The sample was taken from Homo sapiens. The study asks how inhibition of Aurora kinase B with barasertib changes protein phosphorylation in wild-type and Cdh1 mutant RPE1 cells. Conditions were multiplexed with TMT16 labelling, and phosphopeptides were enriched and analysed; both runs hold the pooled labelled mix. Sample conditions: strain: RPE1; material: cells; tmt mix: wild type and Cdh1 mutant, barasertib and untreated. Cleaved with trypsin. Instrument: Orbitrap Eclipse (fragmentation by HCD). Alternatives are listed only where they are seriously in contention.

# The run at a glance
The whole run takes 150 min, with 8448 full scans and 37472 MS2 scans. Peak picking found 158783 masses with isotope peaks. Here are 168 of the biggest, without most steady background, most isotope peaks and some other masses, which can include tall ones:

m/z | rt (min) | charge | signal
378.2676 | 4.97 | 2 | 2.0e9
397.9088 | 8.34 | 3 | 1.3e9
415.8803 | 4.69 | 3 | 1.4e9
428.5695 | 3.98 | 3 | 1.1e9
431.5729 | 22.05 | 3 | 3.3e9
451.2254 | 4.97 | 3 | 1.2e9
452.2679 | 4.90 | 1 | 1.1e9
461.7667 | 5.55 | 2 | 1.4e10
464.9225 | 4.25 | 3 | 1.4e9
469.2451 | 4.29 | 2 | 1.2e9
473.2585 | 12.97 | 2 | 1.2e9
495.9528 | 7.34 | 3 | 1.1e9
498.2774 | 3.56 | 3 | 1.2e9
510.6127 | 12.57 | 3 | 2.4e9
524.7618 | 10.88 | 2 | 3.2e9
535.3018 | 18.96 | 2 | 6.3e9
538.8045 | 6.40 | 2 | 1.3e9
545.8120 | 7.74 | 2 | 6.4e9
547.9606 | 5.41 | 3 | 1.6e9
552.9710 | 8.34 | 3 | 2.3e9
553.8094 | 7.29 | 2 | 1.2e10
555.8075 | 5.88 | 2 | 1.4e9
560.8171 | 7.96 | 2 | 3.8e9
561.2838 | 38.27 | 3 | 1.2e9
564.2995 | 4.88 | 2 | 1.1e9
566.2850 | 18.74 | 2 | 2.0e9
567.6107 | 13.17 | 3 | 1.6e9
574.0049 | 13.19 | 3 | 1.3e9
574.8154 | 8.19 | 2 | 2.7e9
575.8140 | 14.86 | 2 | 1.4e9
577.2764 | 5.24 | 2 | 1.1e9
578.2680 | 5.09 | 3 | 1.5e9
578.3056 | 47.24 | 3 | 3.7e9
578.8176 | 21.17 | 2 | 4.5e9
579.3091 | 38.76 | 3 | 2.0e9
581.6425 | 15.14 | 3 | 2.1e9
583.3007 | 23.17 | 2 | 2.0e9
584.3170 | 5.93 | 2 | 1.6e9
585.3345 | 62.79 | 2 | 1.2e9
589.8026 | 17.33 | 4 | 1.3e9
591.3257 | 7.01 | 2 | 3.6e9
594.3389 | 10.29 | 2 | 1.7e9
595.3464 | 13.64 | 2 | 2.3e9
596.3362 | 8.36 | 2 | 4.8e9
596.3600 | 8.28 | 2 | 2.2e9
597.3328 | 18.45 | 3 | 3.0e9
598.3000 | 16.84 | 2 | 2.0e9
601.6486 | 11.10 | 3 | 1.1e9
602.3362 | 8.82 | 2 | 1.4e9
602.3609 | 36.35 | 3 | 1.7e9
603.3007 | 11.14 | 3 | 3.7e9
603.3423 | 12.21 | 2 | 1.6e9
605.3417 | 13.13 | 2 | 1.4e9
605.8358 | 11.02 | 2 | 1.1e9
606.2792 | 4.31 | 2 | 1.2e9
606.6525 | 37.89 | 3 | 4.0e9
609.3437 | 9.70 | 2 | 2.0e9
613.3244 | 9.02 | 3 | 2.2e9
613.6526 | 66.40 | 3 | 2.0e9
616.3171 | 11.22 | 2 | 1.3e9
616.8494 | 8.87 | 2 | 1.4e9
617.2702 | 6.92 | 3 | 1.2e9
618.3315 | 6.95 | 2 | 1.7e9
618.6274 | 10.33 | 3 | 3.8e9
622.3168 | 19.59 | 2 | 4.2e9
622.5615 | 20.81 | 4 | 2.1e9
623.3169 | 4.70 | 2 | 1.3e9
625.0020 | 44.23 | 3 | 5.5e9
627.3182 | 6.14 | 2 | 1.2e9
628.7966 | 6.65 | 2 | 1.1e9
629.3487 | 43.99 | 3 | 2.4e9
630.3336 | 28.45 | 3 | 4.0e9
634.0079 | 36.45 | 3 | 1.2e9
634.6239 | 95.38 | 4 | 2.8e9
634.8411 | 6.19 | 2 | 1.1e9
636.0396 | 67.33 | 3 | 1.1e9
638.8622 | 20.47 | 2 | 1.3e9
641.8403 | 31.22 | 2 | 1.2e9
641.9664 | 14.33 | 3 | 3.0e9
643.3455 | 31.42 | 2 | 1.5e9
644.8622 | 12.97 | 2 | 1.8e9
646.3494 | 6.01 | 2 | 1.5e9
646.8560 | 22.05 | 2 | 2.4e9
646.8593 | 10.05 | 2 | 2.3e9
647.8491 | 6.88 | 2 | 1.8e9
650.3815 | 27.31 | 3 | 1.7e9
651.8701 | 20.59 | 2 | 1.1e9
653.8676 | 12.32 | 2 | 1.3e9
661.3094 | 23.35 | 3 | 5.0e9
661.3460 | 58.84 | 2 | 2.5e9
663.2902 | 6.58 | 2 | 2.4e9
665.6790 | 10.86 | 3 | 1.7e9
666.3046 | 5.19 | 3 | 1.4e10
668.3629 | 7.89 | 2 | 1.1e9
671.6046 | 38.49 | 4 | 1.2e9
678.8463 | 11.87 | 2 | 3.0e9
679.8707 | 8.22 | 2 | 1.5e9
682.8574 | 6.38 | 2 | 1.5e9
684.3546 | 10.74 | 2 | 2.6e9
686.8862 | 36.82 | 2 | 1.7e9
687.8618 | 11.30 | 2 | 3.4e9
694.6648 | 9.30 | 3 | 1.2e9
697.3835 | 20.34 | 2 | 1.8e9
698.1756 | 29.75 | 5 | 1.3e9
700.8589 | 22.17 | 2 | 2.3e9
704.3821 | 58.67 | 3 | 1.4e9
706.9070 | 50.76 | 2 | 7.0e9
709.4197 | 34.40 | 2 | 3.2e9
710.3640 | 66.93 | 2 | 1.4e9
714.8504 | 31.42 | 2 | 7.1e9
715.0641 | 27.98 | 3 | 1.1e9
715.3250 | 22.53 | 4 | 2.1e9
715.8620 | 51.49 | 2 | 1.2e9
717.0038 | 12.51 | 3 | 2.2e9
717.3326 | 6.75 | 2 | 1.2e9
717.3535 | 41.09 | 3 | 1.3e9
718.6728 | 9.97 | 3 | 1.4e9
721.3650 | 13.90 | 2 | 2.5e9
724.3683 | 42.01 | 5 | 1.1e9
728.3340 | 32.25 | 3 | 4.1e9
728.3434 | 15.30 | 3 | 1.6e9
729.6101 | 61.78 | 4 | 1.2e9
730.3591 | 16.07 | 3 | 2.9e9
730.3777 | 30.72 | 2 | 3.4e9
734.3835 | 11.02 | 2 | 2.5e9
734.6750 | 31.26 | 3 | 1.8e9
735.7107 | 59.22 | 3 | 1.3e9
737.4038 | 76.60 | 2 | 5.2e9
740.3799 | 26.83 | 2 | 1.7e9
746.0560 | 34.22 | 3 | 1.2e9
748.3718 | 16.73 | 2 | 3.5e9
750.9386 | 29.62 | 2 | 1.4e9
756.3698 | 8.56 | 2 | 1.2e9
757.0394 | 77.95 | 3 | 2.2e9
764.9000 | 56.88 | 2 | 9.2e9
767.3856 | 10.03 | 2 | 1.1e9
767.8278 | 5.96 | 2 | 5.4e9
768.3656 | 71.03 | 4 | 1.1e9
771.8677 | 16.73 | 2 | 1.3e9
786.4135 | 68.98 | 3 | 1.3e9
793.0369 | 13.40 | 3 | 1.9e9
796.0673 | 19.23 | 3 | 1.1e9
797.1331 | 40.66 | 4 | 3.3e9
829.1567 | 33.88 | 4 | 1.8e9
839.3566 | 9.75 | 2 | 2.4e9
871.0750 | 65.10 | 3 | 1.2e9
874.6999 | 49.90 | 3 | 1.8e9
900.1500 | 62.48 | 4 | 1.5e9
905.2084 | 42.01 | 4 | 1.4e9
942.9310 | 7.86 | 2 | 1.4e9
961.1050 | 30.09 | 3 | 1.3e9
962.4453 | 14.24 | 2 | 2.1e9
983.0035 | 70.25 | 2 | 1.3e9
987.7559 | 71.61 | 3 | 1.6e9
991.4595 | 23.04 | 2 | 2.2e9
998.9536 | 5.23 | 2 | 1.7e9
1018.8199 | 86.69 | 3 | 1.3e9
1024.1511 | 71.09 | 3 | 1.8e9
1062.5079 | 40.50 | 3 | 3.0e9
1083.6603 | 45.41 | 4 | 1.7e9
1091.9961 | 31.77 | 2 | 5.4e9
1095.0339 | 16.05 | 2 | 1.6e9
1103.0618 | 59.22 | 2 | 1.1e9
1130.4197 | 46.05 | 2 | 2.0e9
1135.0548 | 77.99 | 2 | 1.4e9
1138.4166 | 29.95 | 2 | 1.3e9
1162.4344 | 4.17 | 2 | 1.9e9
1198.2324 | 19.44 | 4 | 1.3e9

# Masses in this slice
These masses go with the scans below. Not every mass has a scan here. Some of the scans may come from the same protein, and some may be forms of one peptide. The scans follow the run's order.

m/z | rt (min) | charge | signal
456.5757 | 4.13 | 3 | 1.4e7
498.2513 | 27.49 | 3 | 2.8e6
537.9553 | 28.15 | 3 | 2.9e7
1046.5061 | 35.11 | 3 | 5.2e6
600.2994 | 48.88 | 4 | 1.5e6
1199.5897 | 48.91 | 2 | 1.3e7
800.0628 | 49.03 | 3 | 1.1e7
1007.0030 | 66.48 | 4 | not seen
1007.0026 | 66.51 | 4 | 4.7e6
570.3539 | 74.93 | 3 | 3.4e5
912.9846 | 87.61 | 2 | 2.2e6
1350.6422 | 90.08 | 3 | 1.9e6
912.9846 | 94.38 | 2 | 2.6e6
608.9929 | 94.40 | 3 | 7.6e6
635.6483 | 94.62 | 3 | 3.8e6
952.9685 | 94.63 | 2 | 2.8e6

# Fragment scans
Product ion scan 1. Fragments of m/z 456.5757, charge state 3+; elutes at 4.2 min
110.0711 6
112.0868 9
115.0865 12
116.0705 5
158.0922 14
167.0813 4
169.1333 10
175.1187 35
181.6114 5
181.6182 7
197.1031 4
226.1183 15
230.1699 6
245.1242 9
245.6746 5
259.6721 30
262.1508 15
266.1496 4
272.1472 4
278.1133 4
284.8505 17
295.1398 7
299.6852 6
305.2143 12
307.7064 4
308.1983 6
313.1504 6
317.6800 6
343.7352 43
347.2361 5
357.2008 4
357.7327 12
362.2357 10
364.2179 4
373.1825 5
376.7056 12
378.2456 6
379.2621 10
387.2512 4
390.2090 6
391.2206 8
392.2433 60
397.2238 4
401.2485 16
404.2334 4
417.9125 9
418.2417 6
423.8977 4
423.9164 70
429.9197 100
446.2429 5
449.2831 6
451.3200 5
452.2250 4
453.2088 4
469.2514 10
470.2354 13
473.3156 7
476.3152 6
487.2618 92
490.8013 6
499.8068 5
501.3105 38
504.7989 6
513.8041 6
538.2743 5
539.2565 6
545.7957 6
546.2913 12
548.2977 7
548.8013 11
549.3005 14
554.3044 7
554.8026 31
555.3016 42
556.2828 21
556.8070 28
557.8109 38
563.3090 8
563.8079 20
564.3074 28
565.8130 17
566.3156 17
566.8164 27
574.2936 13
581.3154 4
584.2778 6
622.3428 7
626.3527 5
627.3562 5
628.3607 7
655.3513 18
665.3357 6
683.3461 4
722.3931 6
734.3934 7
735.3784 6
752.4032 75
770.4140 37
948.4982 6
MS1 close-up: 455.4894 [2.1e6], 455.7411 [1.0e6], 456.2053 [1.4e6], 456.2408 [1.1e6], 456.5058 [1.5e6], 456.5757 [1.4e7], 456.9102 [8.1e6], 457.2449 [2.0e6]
Possible identities:
* (+304.21)-GRPVS(+79.97)PQSR: very strong
Peak annotations: 112.09 Imm-R-17, 158.09 y1-17, 175.12 y1, 245.12 y2-17, 259.67 b2^2, 262.15 y2, 295.14 PQS-18 internal, 299.69 b3-17^2, 305.21 intact tag, 308.20 b3^2, 313.15 PQS internal, 357.73 b4^2, 362.24 b1, 373.18 y3-17, 376.71 y7-98^2, 390.21 y3, 392.24 b5-98^2, 423.92 precursor-98^3, 469.25 y4-18, 470.24 y4-17, 487.26 y4, 501.31 b2-17, 504.80 b7-98^2, 556.28 y5-98, 655.35 y6-98, 752.40 y7-98

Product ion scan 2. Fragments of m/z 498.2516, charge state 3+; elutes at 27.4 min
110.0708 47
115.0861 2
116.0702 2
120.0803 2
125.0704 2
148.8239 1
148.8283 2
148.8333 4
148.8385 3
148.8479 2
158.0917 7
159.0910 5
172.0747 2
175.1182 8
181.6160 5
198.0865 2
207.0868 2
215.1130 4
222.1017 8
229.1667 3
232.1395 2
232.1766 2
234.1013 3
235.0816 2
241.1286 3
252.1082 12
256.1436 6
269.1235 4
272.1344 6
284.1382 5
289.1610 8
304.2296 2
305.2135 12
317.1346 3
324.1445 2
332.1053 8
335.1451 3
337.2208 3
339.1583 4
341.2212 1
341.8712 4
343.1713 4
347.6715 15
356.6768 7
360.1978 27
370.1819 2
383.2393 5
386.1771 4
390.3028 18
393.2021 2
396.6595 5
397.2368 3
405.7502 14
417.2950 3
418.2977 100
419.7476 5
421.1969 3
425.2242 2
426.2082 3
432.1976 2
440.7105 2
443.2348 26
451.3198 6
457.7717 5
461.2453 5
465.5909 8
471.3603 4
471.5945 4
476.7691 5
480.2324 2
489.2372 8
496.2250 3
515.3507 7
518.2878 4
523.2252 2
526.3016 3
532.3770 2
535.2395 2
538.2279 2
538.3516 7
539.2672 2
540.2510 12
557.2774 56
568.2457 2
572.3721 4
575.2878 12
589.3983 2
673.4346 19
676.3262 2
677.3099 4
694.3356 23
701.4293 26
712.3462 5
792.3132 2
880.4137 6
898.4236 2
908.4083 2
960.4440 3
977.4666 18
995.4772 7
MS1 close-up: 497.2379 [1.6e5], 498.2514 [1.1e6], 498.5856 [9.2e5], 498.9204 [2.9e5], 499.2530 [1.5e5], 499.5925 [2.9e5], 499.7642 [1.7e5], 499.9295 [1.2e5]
Possible identities:
* (+304.21)-LPWHNT(+79.97)AGGR: very strong
Peak annotations: 110.07 Imm-H, 158.09 y1-17, 159.09 Imm-W, 175.12 y1, 215.11 y2-17, 232.14 y2, 252.11 HN internal, 256.14 PW-28 internal, 272.13 y3-17, 284.14 PW internal, 289.16 y3, 305.21 intact tag, 324.14 WH internal, 343.17 y4-17, 347.67 y7-98^2, 360.20 y4, 390.30 a1, 396.66 y7^2, 418.30 b1, 419.75 b4^2, 421.20 PWH internal, 440.71 y8-98^2, 443.23 y5-98, 465.59 precursor-98^3, 476.77 b5^2, 489.24 y9-98^2, 515.35 b2, 518.29 b6-98^2, 535.24 PWHN internal, 538.23 y9^2, 557.28 y6-98, 673.43 a3, 694.34 y7-98, 701.43 b3, 792.31 y7, 880.41 y8-98, 977.47 y9-98

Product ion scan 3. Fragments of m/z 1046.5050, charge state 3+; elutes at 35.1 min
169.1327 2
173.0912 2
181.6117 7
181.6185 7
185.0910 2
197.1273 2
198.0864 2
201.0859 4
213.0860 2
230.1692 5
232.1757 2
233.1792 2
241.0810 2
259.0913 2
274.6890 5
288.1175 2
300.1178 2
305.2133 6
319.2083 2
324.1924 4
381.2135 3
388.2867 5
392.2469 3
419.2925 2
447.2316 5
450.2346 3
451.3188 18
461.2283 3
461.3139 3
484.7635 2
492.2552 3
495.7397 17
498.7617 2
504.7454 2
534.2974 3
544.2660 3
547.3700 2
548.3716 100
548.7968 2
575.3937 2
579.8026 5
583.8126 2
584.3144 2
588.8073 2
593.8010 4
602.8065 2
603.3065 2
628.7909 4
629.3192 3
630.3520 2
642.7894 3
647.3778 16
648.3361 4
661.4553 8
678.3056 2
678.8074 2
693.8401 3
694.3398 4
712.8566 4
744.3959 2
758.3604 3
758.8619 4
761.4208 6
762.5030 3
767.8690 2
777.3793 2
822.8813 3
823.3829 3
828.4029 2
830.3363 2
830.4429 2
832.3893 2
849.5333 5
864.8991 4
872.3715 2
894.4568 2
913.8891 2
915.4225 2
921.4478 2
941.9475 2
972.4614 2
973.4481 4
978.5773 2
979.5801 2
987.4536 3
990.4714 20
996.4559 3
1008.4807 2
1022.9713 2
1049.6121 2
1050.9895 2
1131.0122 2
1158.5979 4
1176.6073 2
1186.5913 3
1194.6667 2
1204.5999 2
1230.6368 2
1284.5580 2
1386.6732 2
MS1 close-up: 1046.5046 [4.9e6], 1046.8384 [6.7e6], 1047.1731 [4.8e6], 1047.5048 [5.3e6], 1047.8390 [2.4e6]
Possible identities:
* (+304.21)-RADNC(+57.02)S(+79.97)PVAEEETTGSAESTLPK(+304.21): very strong
Peak annotations: 169.13 PV-28 internal, 173.09 AE-28 internal, 197.13 PV internal, 201.09 AE internal, 241.08 EE-18 internal, 259.09 EE internal, 274.69 y2^2, 288.12 SAE internal, 305.21 intact tag, 324.19 b3^2, 381.21 b4^2, 451.32 y1, 461.23 b5^2, 461.31 b1, 495.74 b6-98^2, 544.27 b7-98^2, 548.37 y2, 593.80 b8-98^2, 629.32 b9-98^2, 630.35 b3-17, 642.79 b8^2, 647.38 b3, 661.46 y3, 678.31 b9^2, 678.81 b9^2 13C, 693.84 b10-98^2, 694.34 b10-98^2 13C, 744.40 b4-17, 758.36 b11-98^2, 758.86 b11-98^2 13C, 761.42 b4, 762.50 y4, 822.88 b12-98^2, 823.38 b12-98^2 13C, 849.53 y5, 921.45 b5, 978.58 y6, 990.47 b6-98, 1049.61 y7, 1186.59 b8-98, 1284.56 b8, 1386.67 b10-98

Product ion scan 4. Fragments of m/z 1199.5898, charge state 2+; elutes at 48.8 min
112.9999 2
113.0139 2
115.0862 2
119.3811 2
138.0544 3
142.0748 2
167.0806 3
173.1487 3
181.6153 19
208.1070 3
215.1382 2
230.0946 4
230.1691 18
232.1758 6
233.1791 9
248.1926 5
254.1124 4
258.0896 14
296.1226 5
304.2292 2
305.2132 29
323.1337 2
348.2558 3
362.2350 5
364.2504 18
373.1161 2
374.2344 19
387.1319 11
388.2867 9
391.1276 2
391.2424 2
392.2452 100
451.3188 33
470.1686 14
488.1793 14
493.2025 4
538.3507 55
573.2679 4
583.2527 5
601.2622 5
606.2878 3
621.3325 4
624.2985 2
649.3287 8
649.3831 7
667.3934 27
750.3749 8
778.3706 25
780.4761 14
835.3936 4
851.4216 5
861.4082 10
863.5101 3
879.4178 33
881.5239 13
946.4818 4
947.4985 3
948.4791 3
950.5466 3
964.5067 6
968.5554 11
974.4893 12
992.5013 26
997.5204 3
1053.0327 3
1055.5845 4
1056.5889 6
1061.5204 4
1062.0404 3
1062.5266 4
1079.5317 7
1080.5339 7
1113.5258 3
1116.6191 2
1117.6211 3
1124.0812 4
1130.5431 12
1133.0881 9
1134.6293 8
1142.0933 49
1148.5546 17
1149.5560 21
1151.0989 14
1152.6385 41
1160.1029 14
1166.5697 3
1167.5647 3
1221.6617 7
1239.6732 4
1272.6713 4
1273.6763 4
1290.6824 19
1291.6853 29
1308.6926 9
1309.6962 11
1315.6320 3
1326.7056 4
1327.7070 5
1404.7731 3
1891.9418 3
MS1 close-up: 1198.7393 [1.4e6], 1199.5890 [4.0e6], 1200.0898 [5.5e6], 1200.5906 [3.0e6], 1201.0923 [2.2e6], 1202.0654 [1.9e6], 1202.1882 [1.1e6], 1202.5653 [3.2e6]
Possible identities:
* (+304.21)-SPC(+57.02)ETISS(+79.97)PSSTLESK(+304.21): very strong
Peak annotations: 215.14 TI internal, 230.09 PC(+57.02)-28 internal, 258.09 PC(+57.02) internal, 305.21 intact tag, 364.25 a1, 373.12 C(+57.02)ET-18 internal, 387.13 PC(+57.02)E internal, 391.13 C(+57.02)ET internal, 392.25 b1, 451.32 y1, 488.18 PC(+57.02)ET internal, 538.35 y2, 601.26 PC(+57.02)ETI internal, 621.33 a3, 649.33 b3, 649.38 y3-18, 667.39 y3, 750.37 a4, 778.37 b4, 780.48 y4, 851.42 a5, 861.41 b5-18, 863.51 y5-18, 879.42 b5, 881.52 y5, 950.55 y6-18, 964.51 a6, 968.56 y6, 974.49 b6-18, 992.50 b6, 1055.58 y7, 1061.52 b7-18, 1062.53 b7-18 13C, 1079.53 b7, 1080.53 b7 13C, 1134.63 y8-18, 1148.55 b8-98, 1149.56 b8-98 13C, 1152.64 y8, 1221.66 y9-98, 1308.69 y10-98, 1309.70 y10-98 13C

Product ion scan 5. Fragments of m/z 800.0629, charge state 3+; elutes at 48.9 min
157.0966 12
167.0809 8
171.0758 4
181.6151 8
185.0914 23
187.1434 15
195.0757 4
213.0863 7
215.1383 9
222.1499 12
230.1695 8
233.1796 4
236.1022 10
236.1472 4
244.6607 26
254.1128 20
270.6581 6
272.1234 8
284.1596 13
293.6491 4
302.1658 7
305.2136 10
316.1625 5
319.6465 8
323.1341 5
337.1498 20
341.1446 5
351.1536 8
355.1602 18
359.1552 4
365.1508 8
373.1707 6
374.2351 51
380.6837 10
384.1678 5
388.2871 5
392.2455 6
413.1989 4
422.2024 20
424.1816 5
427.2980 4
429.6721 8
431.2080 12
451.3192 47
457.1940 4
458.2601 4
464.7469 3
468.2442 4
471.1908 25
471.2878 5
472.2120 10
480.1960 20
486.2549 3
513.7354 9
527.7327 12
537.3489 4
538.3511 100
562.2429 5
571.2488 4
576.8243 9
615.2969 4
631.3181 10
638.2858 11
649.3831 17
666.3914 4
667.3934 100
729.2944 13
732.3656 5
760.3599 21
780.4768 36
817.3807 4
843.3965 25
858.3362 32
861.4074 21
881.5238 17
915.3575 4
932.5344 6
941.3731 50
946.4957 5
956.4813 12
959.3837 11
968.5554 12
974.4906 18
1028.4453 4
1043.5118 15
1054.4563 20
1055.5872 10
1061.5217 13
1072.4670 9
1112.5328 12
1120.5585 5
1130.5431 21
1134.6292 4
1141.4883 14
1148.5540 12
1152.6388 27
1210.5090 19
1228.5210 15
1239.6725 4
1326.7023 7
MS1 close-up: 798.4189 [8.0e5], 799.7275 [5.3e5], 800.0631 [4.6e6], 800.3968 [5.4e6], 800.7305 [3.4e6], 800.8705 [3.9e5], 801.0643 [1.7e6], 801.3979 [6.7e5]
The same neutral mass as scan 4, at another charge and at about the same time. A modification may sit on another residue here, which would move the fragments between the two sites. Shared peaks include scan 4's y1, y2, y3, y4, y5, y6, y7 and y8.
Possible identities:
* (+304.21)-S(+79.97)PC(+57.02)ETISSPSSTLESK(+304.21): very strong
Peak annotations: 157.10 SP-28 internal, 167.08 SP-18 internal, 185.09 SP internal, 187.14 TI-28 internal, 215.14 TI internal, 254.11 SSP-18 internal, 272.12 SSP internal, 305.21 intact tag, 359.16 SSPS internal, 373.17 PSST internal, 451.32 y1, 471.29 b2-98, 472.21 b1, 486.25 PSSTL internal, 538.35 y2, 576.82 y8^2, 615.30 PSSTLE internal, 631.32 b3-98, 649.38 y3-18, 667.39 y3, 729.29 b3, 760.36 b4-98, 780.48 y4, 858.34 b4, 861.41 b5-98, 881.52 y5, 941.37 b5-18, 959.38 b5, 968.56 y6, 974.49 b6-98, 1054.46 b6-18, 1055.59 y7, 1061.52 b7-98, 1072.47 b6, 1134.63 y8-18, 1141.49 b7-18, 1148.55 b8-98, 1152.64 y8, 1228.52 b8-18, 1239.67 y9, 1326.70 y10

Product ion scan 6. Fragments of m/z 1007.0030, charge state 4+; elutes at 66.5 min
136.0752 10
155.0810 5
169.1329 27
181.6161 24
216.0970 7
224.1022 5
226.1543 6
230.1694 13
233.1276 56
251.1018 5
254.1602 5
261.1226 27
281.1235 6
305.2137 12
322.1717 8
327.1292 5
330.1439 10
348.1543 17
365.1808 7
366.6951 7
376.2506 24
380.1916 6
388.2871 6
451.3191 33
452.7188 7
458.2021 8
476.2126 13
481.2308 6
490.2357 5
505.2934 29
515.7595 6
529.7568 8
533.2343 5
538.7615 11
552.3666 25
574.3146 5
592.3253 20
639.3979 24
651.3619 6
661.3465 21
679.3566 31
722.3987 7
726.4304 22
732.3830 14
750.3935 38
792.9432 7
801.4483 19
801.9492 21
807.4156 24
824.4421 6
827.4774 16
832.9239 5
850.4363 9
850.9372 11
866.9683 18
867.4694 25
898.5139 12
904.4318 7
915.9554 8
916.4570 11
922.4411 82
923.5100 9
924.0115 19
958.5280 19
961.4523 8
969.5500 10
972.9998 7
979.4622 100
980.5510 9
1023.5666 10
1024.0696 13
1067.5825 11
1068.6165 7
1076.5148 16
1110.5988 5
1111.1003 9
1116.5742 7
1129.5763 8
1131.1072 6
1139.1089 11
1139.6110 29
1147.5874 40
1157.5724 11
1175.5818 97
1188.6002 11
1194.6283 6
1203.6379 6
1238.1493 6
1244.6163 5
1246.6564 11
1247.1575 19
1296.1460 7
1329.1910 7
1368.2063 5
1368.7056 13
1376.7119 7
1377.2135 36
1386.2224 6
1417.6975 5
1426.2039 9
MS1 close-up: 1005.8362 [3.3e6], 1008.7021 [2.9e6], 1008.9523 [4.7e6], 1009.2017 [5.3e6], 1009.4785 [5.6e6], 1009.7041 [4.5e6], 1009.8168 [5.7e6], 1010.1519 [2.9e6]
Possible identities:
* (+304.21)-AESSAGDGPVPYSQGSSSLIMPRPNS(+79.97)VAATSSTK(+304.21): very strong
Peak annotations: 136.08 Imm-Y, 155.08 GP internal, 216.10 SQ internal, 233.13 PY-28 internal, 251.10 YS internal, 254.16 PR internal, 261.12 PY internal, 305.21 intact tag, 327.13 GDGP internal, 330.14 PYS-18 internal, 348.15 PYS internal, 376.25 b1, 451.32 y1, 476.21 PYSQ internal, 505.29 b2, 533.23 PYSQG internal, 552.37 y2, 574.31 b3-18, 592.33 b3, 639.40 y3, 651.36 a4, 661.35 b4-18, 679.36 b4, 722.40 a5, 726.43 y4, 732.38 b5-18, 750.39 b5, 801.45 y13-98^2, 801.95 y13-98^2 13C, 807.42 b6, 827.48 y5, 850.44 y13^2, 850.94 y13^2 13C, 866.97 y14-98^2, 867.47 y14-98^2 13C, 898.51 y6, 904.43 b7-18, 915.96 y14^2, 916.46 y14^2 13C, 922.44 b7, 923.51 y15-98^2, 924.01 y15-98^2 13C, 961.45 b8-18, 969.55 y7, 979.46 b8, 1023.57 y17-98^2, 1024.07 y17-98^2 13C, 1068.62 y8, 1076.51 b9, 1110.60 y19-98^2, 1111.10 y19-98^2 13C, 1139.11 y20-98^2, 1139.61 y20-98^2 13C, 1147.59 a10, 1157.57 b10-18, 1175.58 b10, 1246.66 y22-98^2, 1247.16 y22-98^2 13C, 1376.71 y24-98^2, 1417.70 b12-18

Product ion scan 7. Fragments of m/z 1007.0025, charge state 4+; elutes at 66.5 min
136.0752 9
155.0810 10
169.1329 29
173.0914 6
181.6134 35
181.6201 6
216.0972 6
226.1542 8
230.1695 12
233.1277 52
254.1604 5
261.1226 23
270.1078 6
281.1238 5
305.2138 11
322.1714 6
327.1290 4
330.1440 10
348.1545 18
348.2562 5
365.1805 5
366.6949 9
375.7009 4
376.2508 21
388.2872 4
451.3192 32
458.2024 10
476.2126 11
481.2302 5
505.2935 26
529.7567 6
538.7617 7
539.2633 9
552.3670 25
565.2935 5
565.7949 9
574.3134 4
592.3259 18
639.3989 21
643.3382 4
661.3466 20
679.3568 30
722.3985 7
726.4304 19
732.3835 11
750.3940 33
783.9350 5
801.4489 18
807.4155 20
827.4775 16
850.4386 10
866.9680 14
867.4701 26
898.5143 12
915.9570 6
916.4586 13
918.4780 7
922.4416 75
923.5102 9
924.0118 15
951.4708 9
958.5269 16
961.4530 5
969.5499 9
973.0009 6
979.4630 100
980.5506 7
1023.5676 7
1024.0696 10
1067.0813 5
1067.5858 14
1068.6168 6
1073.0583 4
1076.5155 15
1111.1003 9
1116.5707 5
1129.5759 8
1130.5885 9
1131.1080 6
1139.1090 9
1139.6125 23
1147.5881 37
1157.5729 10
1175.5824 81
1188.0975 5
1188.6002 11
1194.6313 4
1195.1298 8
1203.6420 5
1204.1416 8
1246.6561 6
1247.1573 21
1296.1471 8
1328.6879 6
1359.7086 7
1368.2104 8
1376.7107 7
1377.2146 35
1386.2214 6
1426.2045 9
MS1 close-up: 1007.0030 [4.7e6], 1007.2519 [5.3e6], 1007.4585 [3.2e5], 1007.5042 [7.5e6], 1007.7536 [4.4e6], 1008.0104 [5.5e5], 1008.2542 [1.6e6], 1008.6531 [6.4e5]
Same precursor as scan 6 and at about the same time. The peaks in common include scan 6's y3, y4, y5, y6, y7, y8, y13^2 and y14^2.
Possible identities:
* (+304.21)-AESSAGDGPVPYSQGSSSLIMPRPNS(+79.97)VAATSSTK(+304.21): very strong
Peak annotations: 136.08 Imm-Y, 155.08 GP internal, 173.09 AT internal, 216.10 SQ internal, 233.13 PY-28 internal, 254.16 PR internal, 261.12 PY internal, 270.11 DGP internal, 305.21 intact tag, 327.13 GDGP internal, 330.14 PYS-18 internal, 348.15 PYS internal, 348.26 a1, 376.25 b1, 451.32 y1, 476.21 PYSQ internal, 505.29 b2, 552.37 y2, 574.31 b3-18, 592.33 b3, 639.40 y3, 661.35 b4-18, 679.36 b4, 722.40 a5, 726.43 y4, 732.38 b5-18, 750.39 b5, 801.45 y13-98^2, 807.42 b6, 827.48 y5, 850.44 y13^2, 866.97 y14-98^2, 867.47 y14-98^2 13C, 898.51 y6, 915.96 y14^2, 916.46 y14^2 13C, 922.44 b7, 923.51 y15-98^2, 924.01 y15-98^2 13C, 951.47 a8, 961.45 b8-18, 969.55 y7, 979.46 b8, 1023.57 y17-98^2, 1024.07 y17-98^2 13C, 1067.08 y18-98^2, 1068.62 y8, 1076.52 b9, 1139.11 y20-98^2, 1147.59 a10, 1157.57 b10-18, 1175.58 b10, 1188.10 y20^2, 1188.60 y20^2 13C, 1246.66 y22-98^2, 1376.71 y24-98^2

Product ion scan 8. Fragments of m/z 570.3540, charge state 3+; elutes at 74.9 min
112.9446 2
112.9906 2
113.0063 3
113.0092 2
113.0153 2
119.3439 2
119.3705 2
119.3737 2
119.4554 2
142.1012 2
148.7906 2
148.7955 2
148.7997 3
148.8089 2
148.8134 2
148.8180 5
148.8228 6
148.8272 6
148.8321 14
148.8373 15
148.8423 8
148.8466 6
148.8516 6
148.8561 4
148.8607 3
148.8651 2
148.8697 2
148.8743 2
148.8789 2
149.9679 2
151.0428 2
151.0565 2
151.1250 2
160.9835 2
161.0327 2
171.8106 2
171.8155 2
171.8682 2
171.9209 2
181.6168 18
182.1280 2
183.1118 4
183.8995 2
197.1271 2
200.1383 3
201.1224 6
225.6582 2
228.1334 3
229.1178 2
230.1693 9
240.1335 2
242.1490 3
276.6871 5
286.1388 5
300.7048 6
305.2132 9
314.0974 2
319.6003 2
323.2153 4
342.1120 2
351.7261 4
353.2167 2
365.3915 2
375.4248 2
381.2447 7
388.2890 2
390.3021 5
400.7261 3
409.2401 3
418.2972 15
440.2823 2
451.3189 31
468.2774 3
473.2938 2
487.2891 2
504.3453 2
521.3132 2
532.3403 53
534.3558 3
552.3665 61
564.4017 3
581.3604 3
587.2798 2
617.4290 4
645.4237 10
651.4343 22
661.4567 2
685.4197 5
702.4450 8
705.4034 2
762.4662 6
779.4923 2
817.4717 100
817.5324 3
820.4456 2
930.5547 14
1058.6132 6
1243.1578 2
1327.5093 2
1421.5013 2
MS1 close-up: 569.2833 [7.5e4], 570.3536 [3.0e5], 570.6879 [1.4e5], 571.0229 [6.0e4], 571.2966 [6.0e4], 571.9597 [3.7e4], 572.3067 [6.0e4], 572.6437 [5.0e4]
Possible identities:
* (+304.21)-LNIGDLQVTK(+304.21): very strong
Peak annotations: 183.11 VT-18 internal, 200.14 NI-28 internal, 201.12 VT internal, 228.13 NI internal, 229.12 DL internal, 242.15 LQ internal, 276.69 y2^2, 286.14 IGD internal, 305.21 intact tag, 381.24 y4-18^2, 390.30 a1, 418.30 b1, 451.32 y1, 504.35 a2, 532.34 b2, 534.36 y2-18, 552.37 y2, 617.43 a3, 645.42 b3, 651.43 y3, 685.42 b4-17, 702.45 b4, 762.47 y4-17, 779.49 y4, 817.47 b5, 930.55 b6, 1058.61 b7

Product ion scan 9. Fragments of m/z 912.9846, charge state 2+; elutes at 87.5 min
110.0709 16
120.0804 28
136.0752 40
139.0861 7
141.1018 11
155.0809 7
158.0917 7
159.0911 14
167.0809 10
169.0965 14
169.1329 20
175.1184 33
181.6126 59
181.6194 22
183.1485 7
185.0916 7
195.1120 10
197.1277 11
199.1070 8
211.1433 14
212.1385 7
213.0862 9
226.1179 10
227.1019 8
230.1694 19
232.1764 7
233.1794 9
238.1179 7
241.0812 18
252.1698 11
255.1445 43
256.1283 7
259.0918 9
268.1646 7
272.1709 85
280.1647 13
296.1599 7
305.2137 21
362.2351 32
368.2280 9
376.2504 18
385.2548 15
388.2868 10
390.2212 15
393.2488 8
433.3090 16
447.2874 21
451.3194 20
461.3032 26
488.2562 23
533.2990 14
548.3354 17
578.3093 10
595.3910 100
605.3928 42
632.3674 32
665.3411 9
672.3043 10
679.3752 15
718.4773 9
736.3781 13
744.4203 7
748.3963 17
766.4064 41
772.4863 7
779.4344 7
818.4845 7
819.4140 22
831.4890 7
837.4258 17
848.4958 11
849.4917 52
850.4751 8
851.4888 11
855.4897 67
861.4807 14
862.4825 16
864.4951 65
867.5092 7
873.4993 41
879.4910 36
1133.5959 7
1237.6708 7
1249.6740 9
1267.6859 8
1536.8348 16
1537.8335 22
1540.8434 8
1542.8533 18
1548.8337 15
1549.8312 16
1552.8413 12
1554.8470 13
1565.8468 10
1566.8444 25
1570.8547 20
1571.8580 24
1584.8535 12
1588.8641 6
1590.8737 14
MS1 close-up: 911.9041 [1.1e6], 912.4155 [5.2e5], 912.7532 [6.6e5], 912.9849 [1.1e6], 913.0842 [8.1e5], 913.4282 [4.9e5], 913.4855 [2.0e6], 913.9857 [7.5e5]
Possible identities:
* (+304.21)-GVSMSLPSS(+79.97)PLLPR: moderate
* (+304.21)-GVSMSLPS(+79.97)SPLLPR: very weak
The site of the modification is ambiguous.
Peak annotations for the leading candidate: 158.09 y1-17, 175.12 y1, 255.14 y2-17, 272.17 y2, 305.21 intact tag, 362.24 b1, 368.23 y3-17, 385.25 y3, 433.31 a2, 461.30 b2, 548.34 b3, 595.39 y5, 679.38 b4, 748.40 b5-18, 766.41 b5, 848.50 y8-98, 861.48 b6-18, 879.49 b6

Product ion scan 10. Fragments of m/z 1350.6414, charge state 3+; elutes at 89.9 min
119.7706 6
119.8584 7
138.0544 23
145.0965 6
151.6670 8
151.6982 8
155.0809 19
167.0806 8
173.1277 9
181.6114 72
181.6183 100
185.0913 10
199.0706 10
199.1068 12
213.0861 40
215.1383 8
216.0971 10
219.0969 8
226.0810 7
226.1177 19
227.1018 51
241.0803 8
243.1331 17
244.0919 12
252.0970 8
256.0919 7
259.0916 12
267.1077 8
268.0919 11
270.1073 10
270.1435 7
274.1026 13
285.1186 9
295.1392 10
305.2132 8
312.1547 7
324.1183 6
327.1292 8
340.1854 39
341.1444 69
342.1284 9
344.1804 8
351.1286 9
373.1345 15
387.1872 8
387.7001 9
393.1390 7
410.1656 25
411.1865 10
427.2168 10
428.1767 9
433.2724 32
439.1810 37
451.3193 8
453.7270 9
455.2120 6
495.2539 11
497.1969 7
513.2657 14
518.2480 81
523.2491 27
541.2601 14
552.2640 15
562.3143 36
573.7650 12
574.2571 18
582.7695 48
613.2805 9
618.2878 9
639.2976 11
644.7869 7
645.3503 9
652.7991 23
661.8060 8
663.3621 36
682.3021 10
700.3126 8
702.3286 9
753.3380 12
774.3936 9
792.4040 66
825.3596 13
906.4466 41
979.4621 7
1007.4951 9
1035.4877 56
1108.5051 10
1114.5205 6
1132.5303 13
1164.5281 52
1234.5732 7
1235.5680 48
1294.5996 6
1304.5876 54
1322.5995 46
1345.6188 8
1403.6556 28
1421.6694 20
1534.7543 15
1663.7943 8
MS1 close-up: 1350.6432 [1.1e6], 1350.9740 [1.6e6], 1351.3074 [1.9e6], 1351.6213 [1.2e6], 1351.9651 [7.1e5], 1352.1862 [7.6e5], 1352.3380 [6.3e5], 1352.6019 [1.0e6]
Possible identities:
* (+304.21)-QETENEEASVIETNSTVPGADSIPDPELSGESLTAE: strong
Peak annotations: 219.10 y2, 226.12 PGA internal, 244.09 GAD internal, 256.09 ADS-18 internal, 274.10 ADS internal, 305.21 intact tag, 324.12 DPE-18 internal, 340.19 PEL internal, 341.14 PGAD internal, 342.13 DPE internal, 344.18 IET internal, 373.13 ENE internal, 387.19 EASV internal, 427.22 PELS internal, 428.18 PGADS internal, 433.27 b1, 439.18 PDPE internal, 455.21 DPEL internal, 541.26 PGADSI internal, 552.26 PDPEL internal, 562.31 b2, 613.28 PELSGE internal, 639.30 PDPELS internal, 645.35 b3-18, 663.36 b3, 774.39 b4-18, 792.40 b4, 906.45 b5, 1007.50 a6, 1035.49 b6, 1114.52 y11-18, 1132.53 y11, 1164.53 b7, 1235.57 b8, 1294.60 a9, 1304.59 b9-18, 1322.60 b9, 1403.66 b10-18, 1421.67 b10, 1534.75 b11, 1663.79 b12

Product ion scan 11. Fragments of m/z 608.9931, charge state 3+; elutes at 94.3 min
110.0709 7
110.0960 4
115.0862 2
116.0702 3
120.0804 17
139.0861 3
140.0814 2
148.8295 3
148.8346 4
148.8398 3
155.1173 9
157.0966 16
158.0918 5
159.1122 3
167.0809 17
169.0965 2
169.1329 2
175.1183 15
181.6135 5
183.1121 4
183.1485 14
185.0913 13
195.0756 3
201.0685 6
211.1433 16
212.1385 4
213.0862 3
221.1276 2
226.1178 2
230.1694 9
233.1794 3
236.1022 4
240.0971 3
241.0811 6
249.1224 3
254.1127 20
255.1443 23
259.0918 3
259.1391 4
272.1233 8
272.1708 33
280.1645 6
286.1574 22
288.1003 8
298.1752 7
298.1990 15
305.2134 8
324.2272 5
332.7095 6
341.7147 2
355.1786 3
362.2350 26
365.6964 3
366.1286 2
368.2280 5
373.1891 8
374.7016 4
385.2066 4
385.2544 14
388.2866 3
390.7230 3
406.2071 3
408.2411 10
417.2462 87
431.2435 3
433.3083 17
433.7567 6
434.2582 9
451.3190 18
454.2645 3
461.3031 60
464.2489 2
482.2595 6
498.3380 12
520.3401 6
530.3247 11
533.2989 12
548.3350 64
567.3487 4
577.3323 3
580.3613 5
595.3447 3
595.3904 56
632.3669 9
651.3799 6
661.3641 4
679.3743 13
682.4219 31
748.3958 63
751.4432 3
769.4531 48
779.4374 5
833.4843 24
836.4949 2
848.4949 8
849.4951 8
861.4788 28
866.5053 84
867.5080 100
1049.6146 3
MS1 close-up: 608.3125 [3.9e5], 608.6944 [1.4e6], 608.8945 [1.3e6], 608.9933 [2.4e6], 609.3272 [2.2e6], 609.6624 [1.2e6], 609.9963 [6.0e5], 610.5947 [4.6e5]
Possible identities:
* (+304.21)-GVSMS(+79.97)LPSSPLLPR: very strong
Peak annotations: 157.10 PS-28 internal, 158.09 y1-17, 167.08 PS-18 internal, 175.12 y1, 183.15 LP-28 internal, 185.09 PS internal, 211.14 LP internal, 254.11 PSS-18 internal, 255.14 y2-17, 272.12 PSS internal, 272.17 y2, 280.16 LPS-18 internal, 298.18 LPS internal, 298.20 y5^2, 305.21 intact tag, 324.23 PLL internal, 332.71 y6-18^2, 341.71 y6^2, 362.24 b1, 368.23 y3-17, 385.21 LPSS internal, 385.25 y3, 433.31 a2, 433.76 y8^2, 461.30 b2, 482.26 PSSPL internal, 498.34 y4, 520.34 a3, 530.32 b3-18, 548.34 b3, 595.34 PSSPLL internal, 595.39 y5, 651.38 a4, 661.36 b4-18, 679.37 b4, 682.42 y6, 748.40 b5-98, 751.44 y7-18, 769.45 y7, 848.49 y8-18, 861.48 b6-98, 866.51 y8

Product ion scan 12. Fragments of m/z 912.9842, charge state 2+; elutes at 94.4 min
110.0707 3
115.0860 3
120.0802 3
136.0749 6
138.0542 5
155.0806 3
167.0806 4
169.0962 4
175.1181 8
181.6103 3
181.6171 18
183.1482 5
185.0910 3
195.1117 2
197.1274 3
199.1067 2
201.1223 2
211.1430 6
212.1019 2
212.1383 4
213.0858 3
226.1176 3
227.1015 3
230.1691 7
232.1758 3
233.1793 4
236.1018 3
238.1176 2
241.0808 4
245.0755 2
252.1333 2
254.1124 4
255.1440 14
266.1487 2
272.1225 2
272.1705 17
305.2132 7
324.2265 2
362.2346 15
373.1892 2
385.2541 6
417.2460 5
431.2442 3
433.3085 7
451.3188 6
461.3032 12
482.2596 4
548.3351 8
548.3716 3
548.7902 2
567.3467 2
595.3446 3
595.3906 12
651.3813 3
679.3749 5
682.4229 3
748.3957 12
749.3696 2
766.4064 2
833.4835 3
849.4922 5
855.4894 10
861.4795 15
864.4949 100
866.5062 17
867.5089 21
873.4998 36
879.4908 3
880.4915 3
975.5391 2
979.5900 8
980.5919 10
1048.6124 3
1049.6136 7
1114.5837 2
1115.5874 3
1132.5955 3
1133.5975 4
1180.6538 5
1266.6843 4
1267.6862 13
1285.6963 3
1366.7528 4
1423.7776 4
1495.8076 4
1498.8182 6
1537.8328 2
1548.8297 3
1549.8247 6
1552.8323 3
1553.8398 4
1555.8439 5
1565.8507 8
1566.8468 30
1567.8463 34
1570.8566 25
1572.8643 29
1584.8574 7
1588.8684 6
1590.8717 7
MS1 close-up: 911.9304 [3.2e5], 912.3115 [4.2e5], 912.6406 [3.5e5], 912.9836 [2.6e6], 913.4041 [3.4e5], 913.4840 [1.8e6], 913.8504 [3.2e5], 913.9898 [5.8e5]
The same neutral mass as scan 11, at another charge and at about the same time. Recurring here: scan 11's b3, b4, y1, y2, y3, y5, y6 and y8.
Possible identities:
* (+304.21)-GVSMS(+79.97)LPSSPLLPR: very strong
Peak annotations: 175.12 y1, 254.11 PSS-18 internal, 255.14 y2-17, 272.12 PSS internal, 272.17 y2, 305.21 intact tag, 324.23 PLL internal, 362.23 b1, 385.25 y3, 433.31 a2, 461.30 b2, 482.26 PSSPL internal, 548.34 b3, 595.34 PSSPLL internal, 595.39 y5, 651.38 a4, 679.37 b4, 682.42 y6, 748.40 b5-98, 861.48 b6-98, 866.51 y8, 979.59 y9, 980.59 y9 13C, 1048.61 y10-98, 1132.60 b9-98, 1133.60 b9-98 13C, 1266.68 y12-98

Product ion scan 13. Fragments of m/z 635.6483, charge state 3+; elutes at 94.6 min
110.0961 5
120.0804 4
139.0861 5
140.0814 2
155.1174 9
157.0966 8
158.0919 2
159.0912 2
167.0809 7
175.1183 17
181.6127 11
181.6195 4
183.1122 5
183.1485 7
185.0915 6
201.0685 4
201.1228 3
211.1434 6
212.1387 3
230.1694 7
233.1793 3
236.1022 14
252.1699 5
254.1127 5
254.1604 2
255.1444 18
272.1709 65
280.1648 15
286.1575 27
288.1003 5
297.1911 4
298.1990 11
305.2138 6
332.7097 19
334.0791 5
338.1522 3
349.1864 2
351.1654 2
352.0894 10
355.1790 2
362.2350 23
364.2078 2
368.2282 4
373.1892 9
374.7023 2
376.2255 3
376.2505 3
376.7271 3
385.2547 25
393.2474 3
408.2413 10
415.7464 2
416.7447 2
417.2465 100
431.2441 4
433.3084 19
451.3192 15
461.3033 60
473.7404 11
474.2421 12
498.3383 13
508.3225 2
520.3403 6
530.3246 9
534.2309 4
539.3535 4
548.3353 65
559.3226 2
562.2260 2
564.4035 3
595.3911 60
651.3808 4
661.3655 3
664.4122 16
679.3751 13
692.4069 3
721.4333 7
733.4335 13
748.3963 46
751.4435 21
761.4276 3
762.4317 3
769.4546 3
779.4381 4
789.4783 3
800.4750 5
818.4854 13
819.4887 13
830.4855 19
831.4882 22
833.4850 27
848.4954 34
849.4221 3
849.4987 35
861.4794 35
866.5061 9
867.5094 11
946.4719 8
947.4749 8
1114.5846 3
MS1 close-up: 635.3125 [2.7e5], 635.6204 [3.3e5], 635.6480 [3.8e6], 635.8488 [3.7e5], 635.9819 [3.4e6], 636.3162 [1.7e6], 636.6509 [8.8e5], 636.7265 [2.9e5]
Against scan 11, this peptide measures about 79.97 Da heavier. Shared peaks include that scan's b3, b4, y1, y2, y3, y4, y5 and y5^2. Shifted by that mass, divided by the ion's charge: that scan's y7 to 849.42, y8 to 946.47, y8^2 to 473.74.
Possible identities:
* (+304.21)-GVSMS(+79.97)LPSS(+79.97)PLLPR: very strong
Peak annotations: 157.10 PS-28 internal, 158.09 y1-17, 167.08 PS-18 internal, 175.12 y1, 183.15 LP-28 internal, 185.09 PS internal, 211.14 LP internal, 254.16 y2-18, 255.14 y2-17, 272.17 y2, 298.20 y5^2, 305.21 intact tag, 332.71 y6-98^2, 334.08 PSS(+79.97)-18 internal, 352.09 PSS(+79.97) internal, 362.24 b1, 368.23 y3-17, 373.19 y6-17^2, 376.23 y7-98^2, 385.25 y3, 433.31 a2, 461.30 b2, 473.74 y8^2, 474.24 y8^2 13C, 498.34 y4, 520.34 a3, 530.32 b3-18, 548.34 b3, 562.23 PSS(+79.97)PL internal, 595.39 y5, 651.38 a4, 661.37 b4-18, 664.41 y6-98, 679.38 b4, 748.40 b5-98, 751.44 y7-98, 848.50 y8-98, 849.42 y7, 849.50 y8-98 13C, 861.48 b6-98, 946.47 y8, 947.47 y8 13C

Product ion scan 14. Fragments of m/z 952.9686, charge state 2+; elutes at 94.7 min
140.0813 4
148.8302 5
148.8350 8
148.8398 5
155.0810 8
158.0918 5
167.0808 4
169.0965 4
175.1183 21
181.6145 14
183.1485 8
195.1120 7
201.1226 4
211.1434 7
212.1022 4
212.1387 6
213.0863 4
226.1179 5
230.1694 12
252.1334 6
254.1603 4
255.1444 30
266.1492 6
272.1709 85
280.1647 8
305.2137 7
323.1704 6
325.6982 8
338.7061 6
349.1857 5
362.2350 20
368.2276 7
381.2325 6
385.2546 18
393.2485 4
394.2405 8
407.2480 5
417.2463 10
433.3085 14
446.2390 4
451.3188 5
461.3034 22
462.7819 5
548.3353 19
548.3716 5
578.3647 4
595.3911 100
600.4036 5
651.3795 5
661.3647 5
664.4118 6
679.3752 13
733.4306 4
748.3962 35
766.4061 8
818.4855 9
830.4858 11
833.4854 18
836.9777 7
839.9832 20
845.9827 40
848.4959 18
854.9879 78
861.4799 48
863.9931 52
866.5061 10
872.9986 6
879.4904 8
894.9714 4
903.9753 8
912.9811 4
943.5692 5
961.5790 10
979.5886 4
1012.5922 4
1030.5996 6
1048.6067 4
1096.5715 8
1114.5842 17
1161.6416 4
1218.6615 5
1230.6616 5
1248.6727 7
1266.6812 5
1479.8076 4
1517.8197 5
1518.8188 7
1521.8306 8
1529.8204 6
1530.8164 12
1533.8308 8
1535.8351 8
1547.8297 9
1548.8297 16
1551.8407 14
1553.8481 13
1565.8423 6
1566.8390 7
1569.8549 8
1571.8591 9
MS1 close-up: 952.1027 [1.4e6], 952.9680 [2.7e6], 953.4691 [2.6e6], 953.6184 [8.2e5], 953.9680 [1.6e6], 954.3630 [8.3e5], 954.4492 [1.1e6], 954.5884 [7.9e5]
The same neutral mass as scan 13, in a different charge state and at about the same time. Recurring here: scan 13's b1, b2, b3, b4, y1, y2, y3 and y5.
Possible identities:
* (+304.21)-GVSMS(+79.97)LPSS(+79.97)PLLPR: strong
* (+304.21)-GVSMSLPS(+79.97)S(+79.97)PLLPR: very weak
* (+304.21)-GVSMS(+79.97)LPS(+79.97)SPLLPR: very weak
The site of the modification is ambiguous.
Peak annotations for the leading candidate: 158.09 y1-17, 175.12 y1, 183.15 LP-28 internal, 211.14 LP internal, 254.16 y2-18, 255.14 y2-17, 272.17 y2, 305.21 intact tag, 362.24 b1, 368.23 y3-17, 385.25 y3, 433.31 a2, 461.30 b2, 548.34 b3, 578.36 y5-17, 595.39 y5, 651.38 a4, 661.36 b4-18, 664.41 y6-98, 679.38 b4, 748.40 b5-98, 848.50 y8-98, 861.48 b6-98, 903.98 precursor-98^2, 961.58 y9-98

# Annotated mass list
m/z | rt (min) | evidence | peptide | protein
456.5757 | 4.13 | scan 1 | (+304.21)-GRPVS(+79.97)PQSR | TANC1
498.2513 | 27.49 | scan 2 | (+304.21)-LPWHNT(+79.97)AGGR | TANC1
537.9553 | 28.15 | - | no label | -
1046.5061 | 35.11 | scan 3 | (+304.21)-RADNC(+57.02)S(+79.97)PVAEEETTGSAESTLPK(+304.21) | TANC1
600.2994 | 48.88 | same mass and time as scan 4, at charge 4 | (+304.21)-SPC(+57.02)ETISS(+79.97)PSSTLESK(+304.21) | TANC1
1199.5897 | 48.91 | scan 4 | (+304.21)-SPC(+57.02)ETISS(+79.97)PSSTLESK(+304.21) | TANC1
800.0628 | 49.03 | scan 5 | (+304.21)-S(+79.97)PC(+57.02)ETISSPSSTLESK(+304.21) | TANC1
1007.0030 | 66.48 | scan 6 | (+304.21)-AESSAGDGPVPYSQGSSSLIMPRPNS(+79.97)VAATSSTK(+304.21) | TANC1
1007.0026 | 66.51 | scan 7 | (+304.21)-AESSAGDGPVPYSQGSSSLIMPRPNS(+79.97)VAATSSTK(+304.21) | TANC1
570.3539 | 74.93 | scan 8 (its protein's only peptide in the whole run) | (+304.21)-LNIGDLQVTK(+304.21) | PSMD13 (rests on one peptide)
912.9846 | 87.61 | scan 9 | (+304.21)-GVSMSLPSS(+79.97)PLLPR (site uncertain) | TANC1
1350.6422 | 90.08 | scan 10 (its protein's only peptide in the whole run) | (+304.21)-QETENEEASVIETNSTVPGADSIPDPELSGESLTAE | LNPK (rests on one peptide)
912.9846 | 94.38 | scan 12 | (+304.21)-GVSMS(+79.97)LPSSPLLPR | TANC1
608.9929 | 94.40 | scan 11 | (+304.21)-GVSMS(+79.97)LPSSPLLPR | TANC1
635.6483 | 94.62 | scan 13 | (+304.21)-GVSMS(+79.97)LPSS(+79.97)PLLPR | TANC1
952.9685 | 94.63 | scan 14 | (+304.21)-GVSMS(+79.97)LPSS(+79.97)PLLPR (site uncertain) | TANC1

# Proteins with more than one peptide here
- Scans 1, 2, 3, 4, 5, 6, 7, 9, 11, 12, 13 and 14: 6 peptides of Protein TANC1 (TANC1, Q9C0D5). These scans cover residues 59-72, 207-222, 265-321, 342-351 and 1499-1507 of its 1861 residues.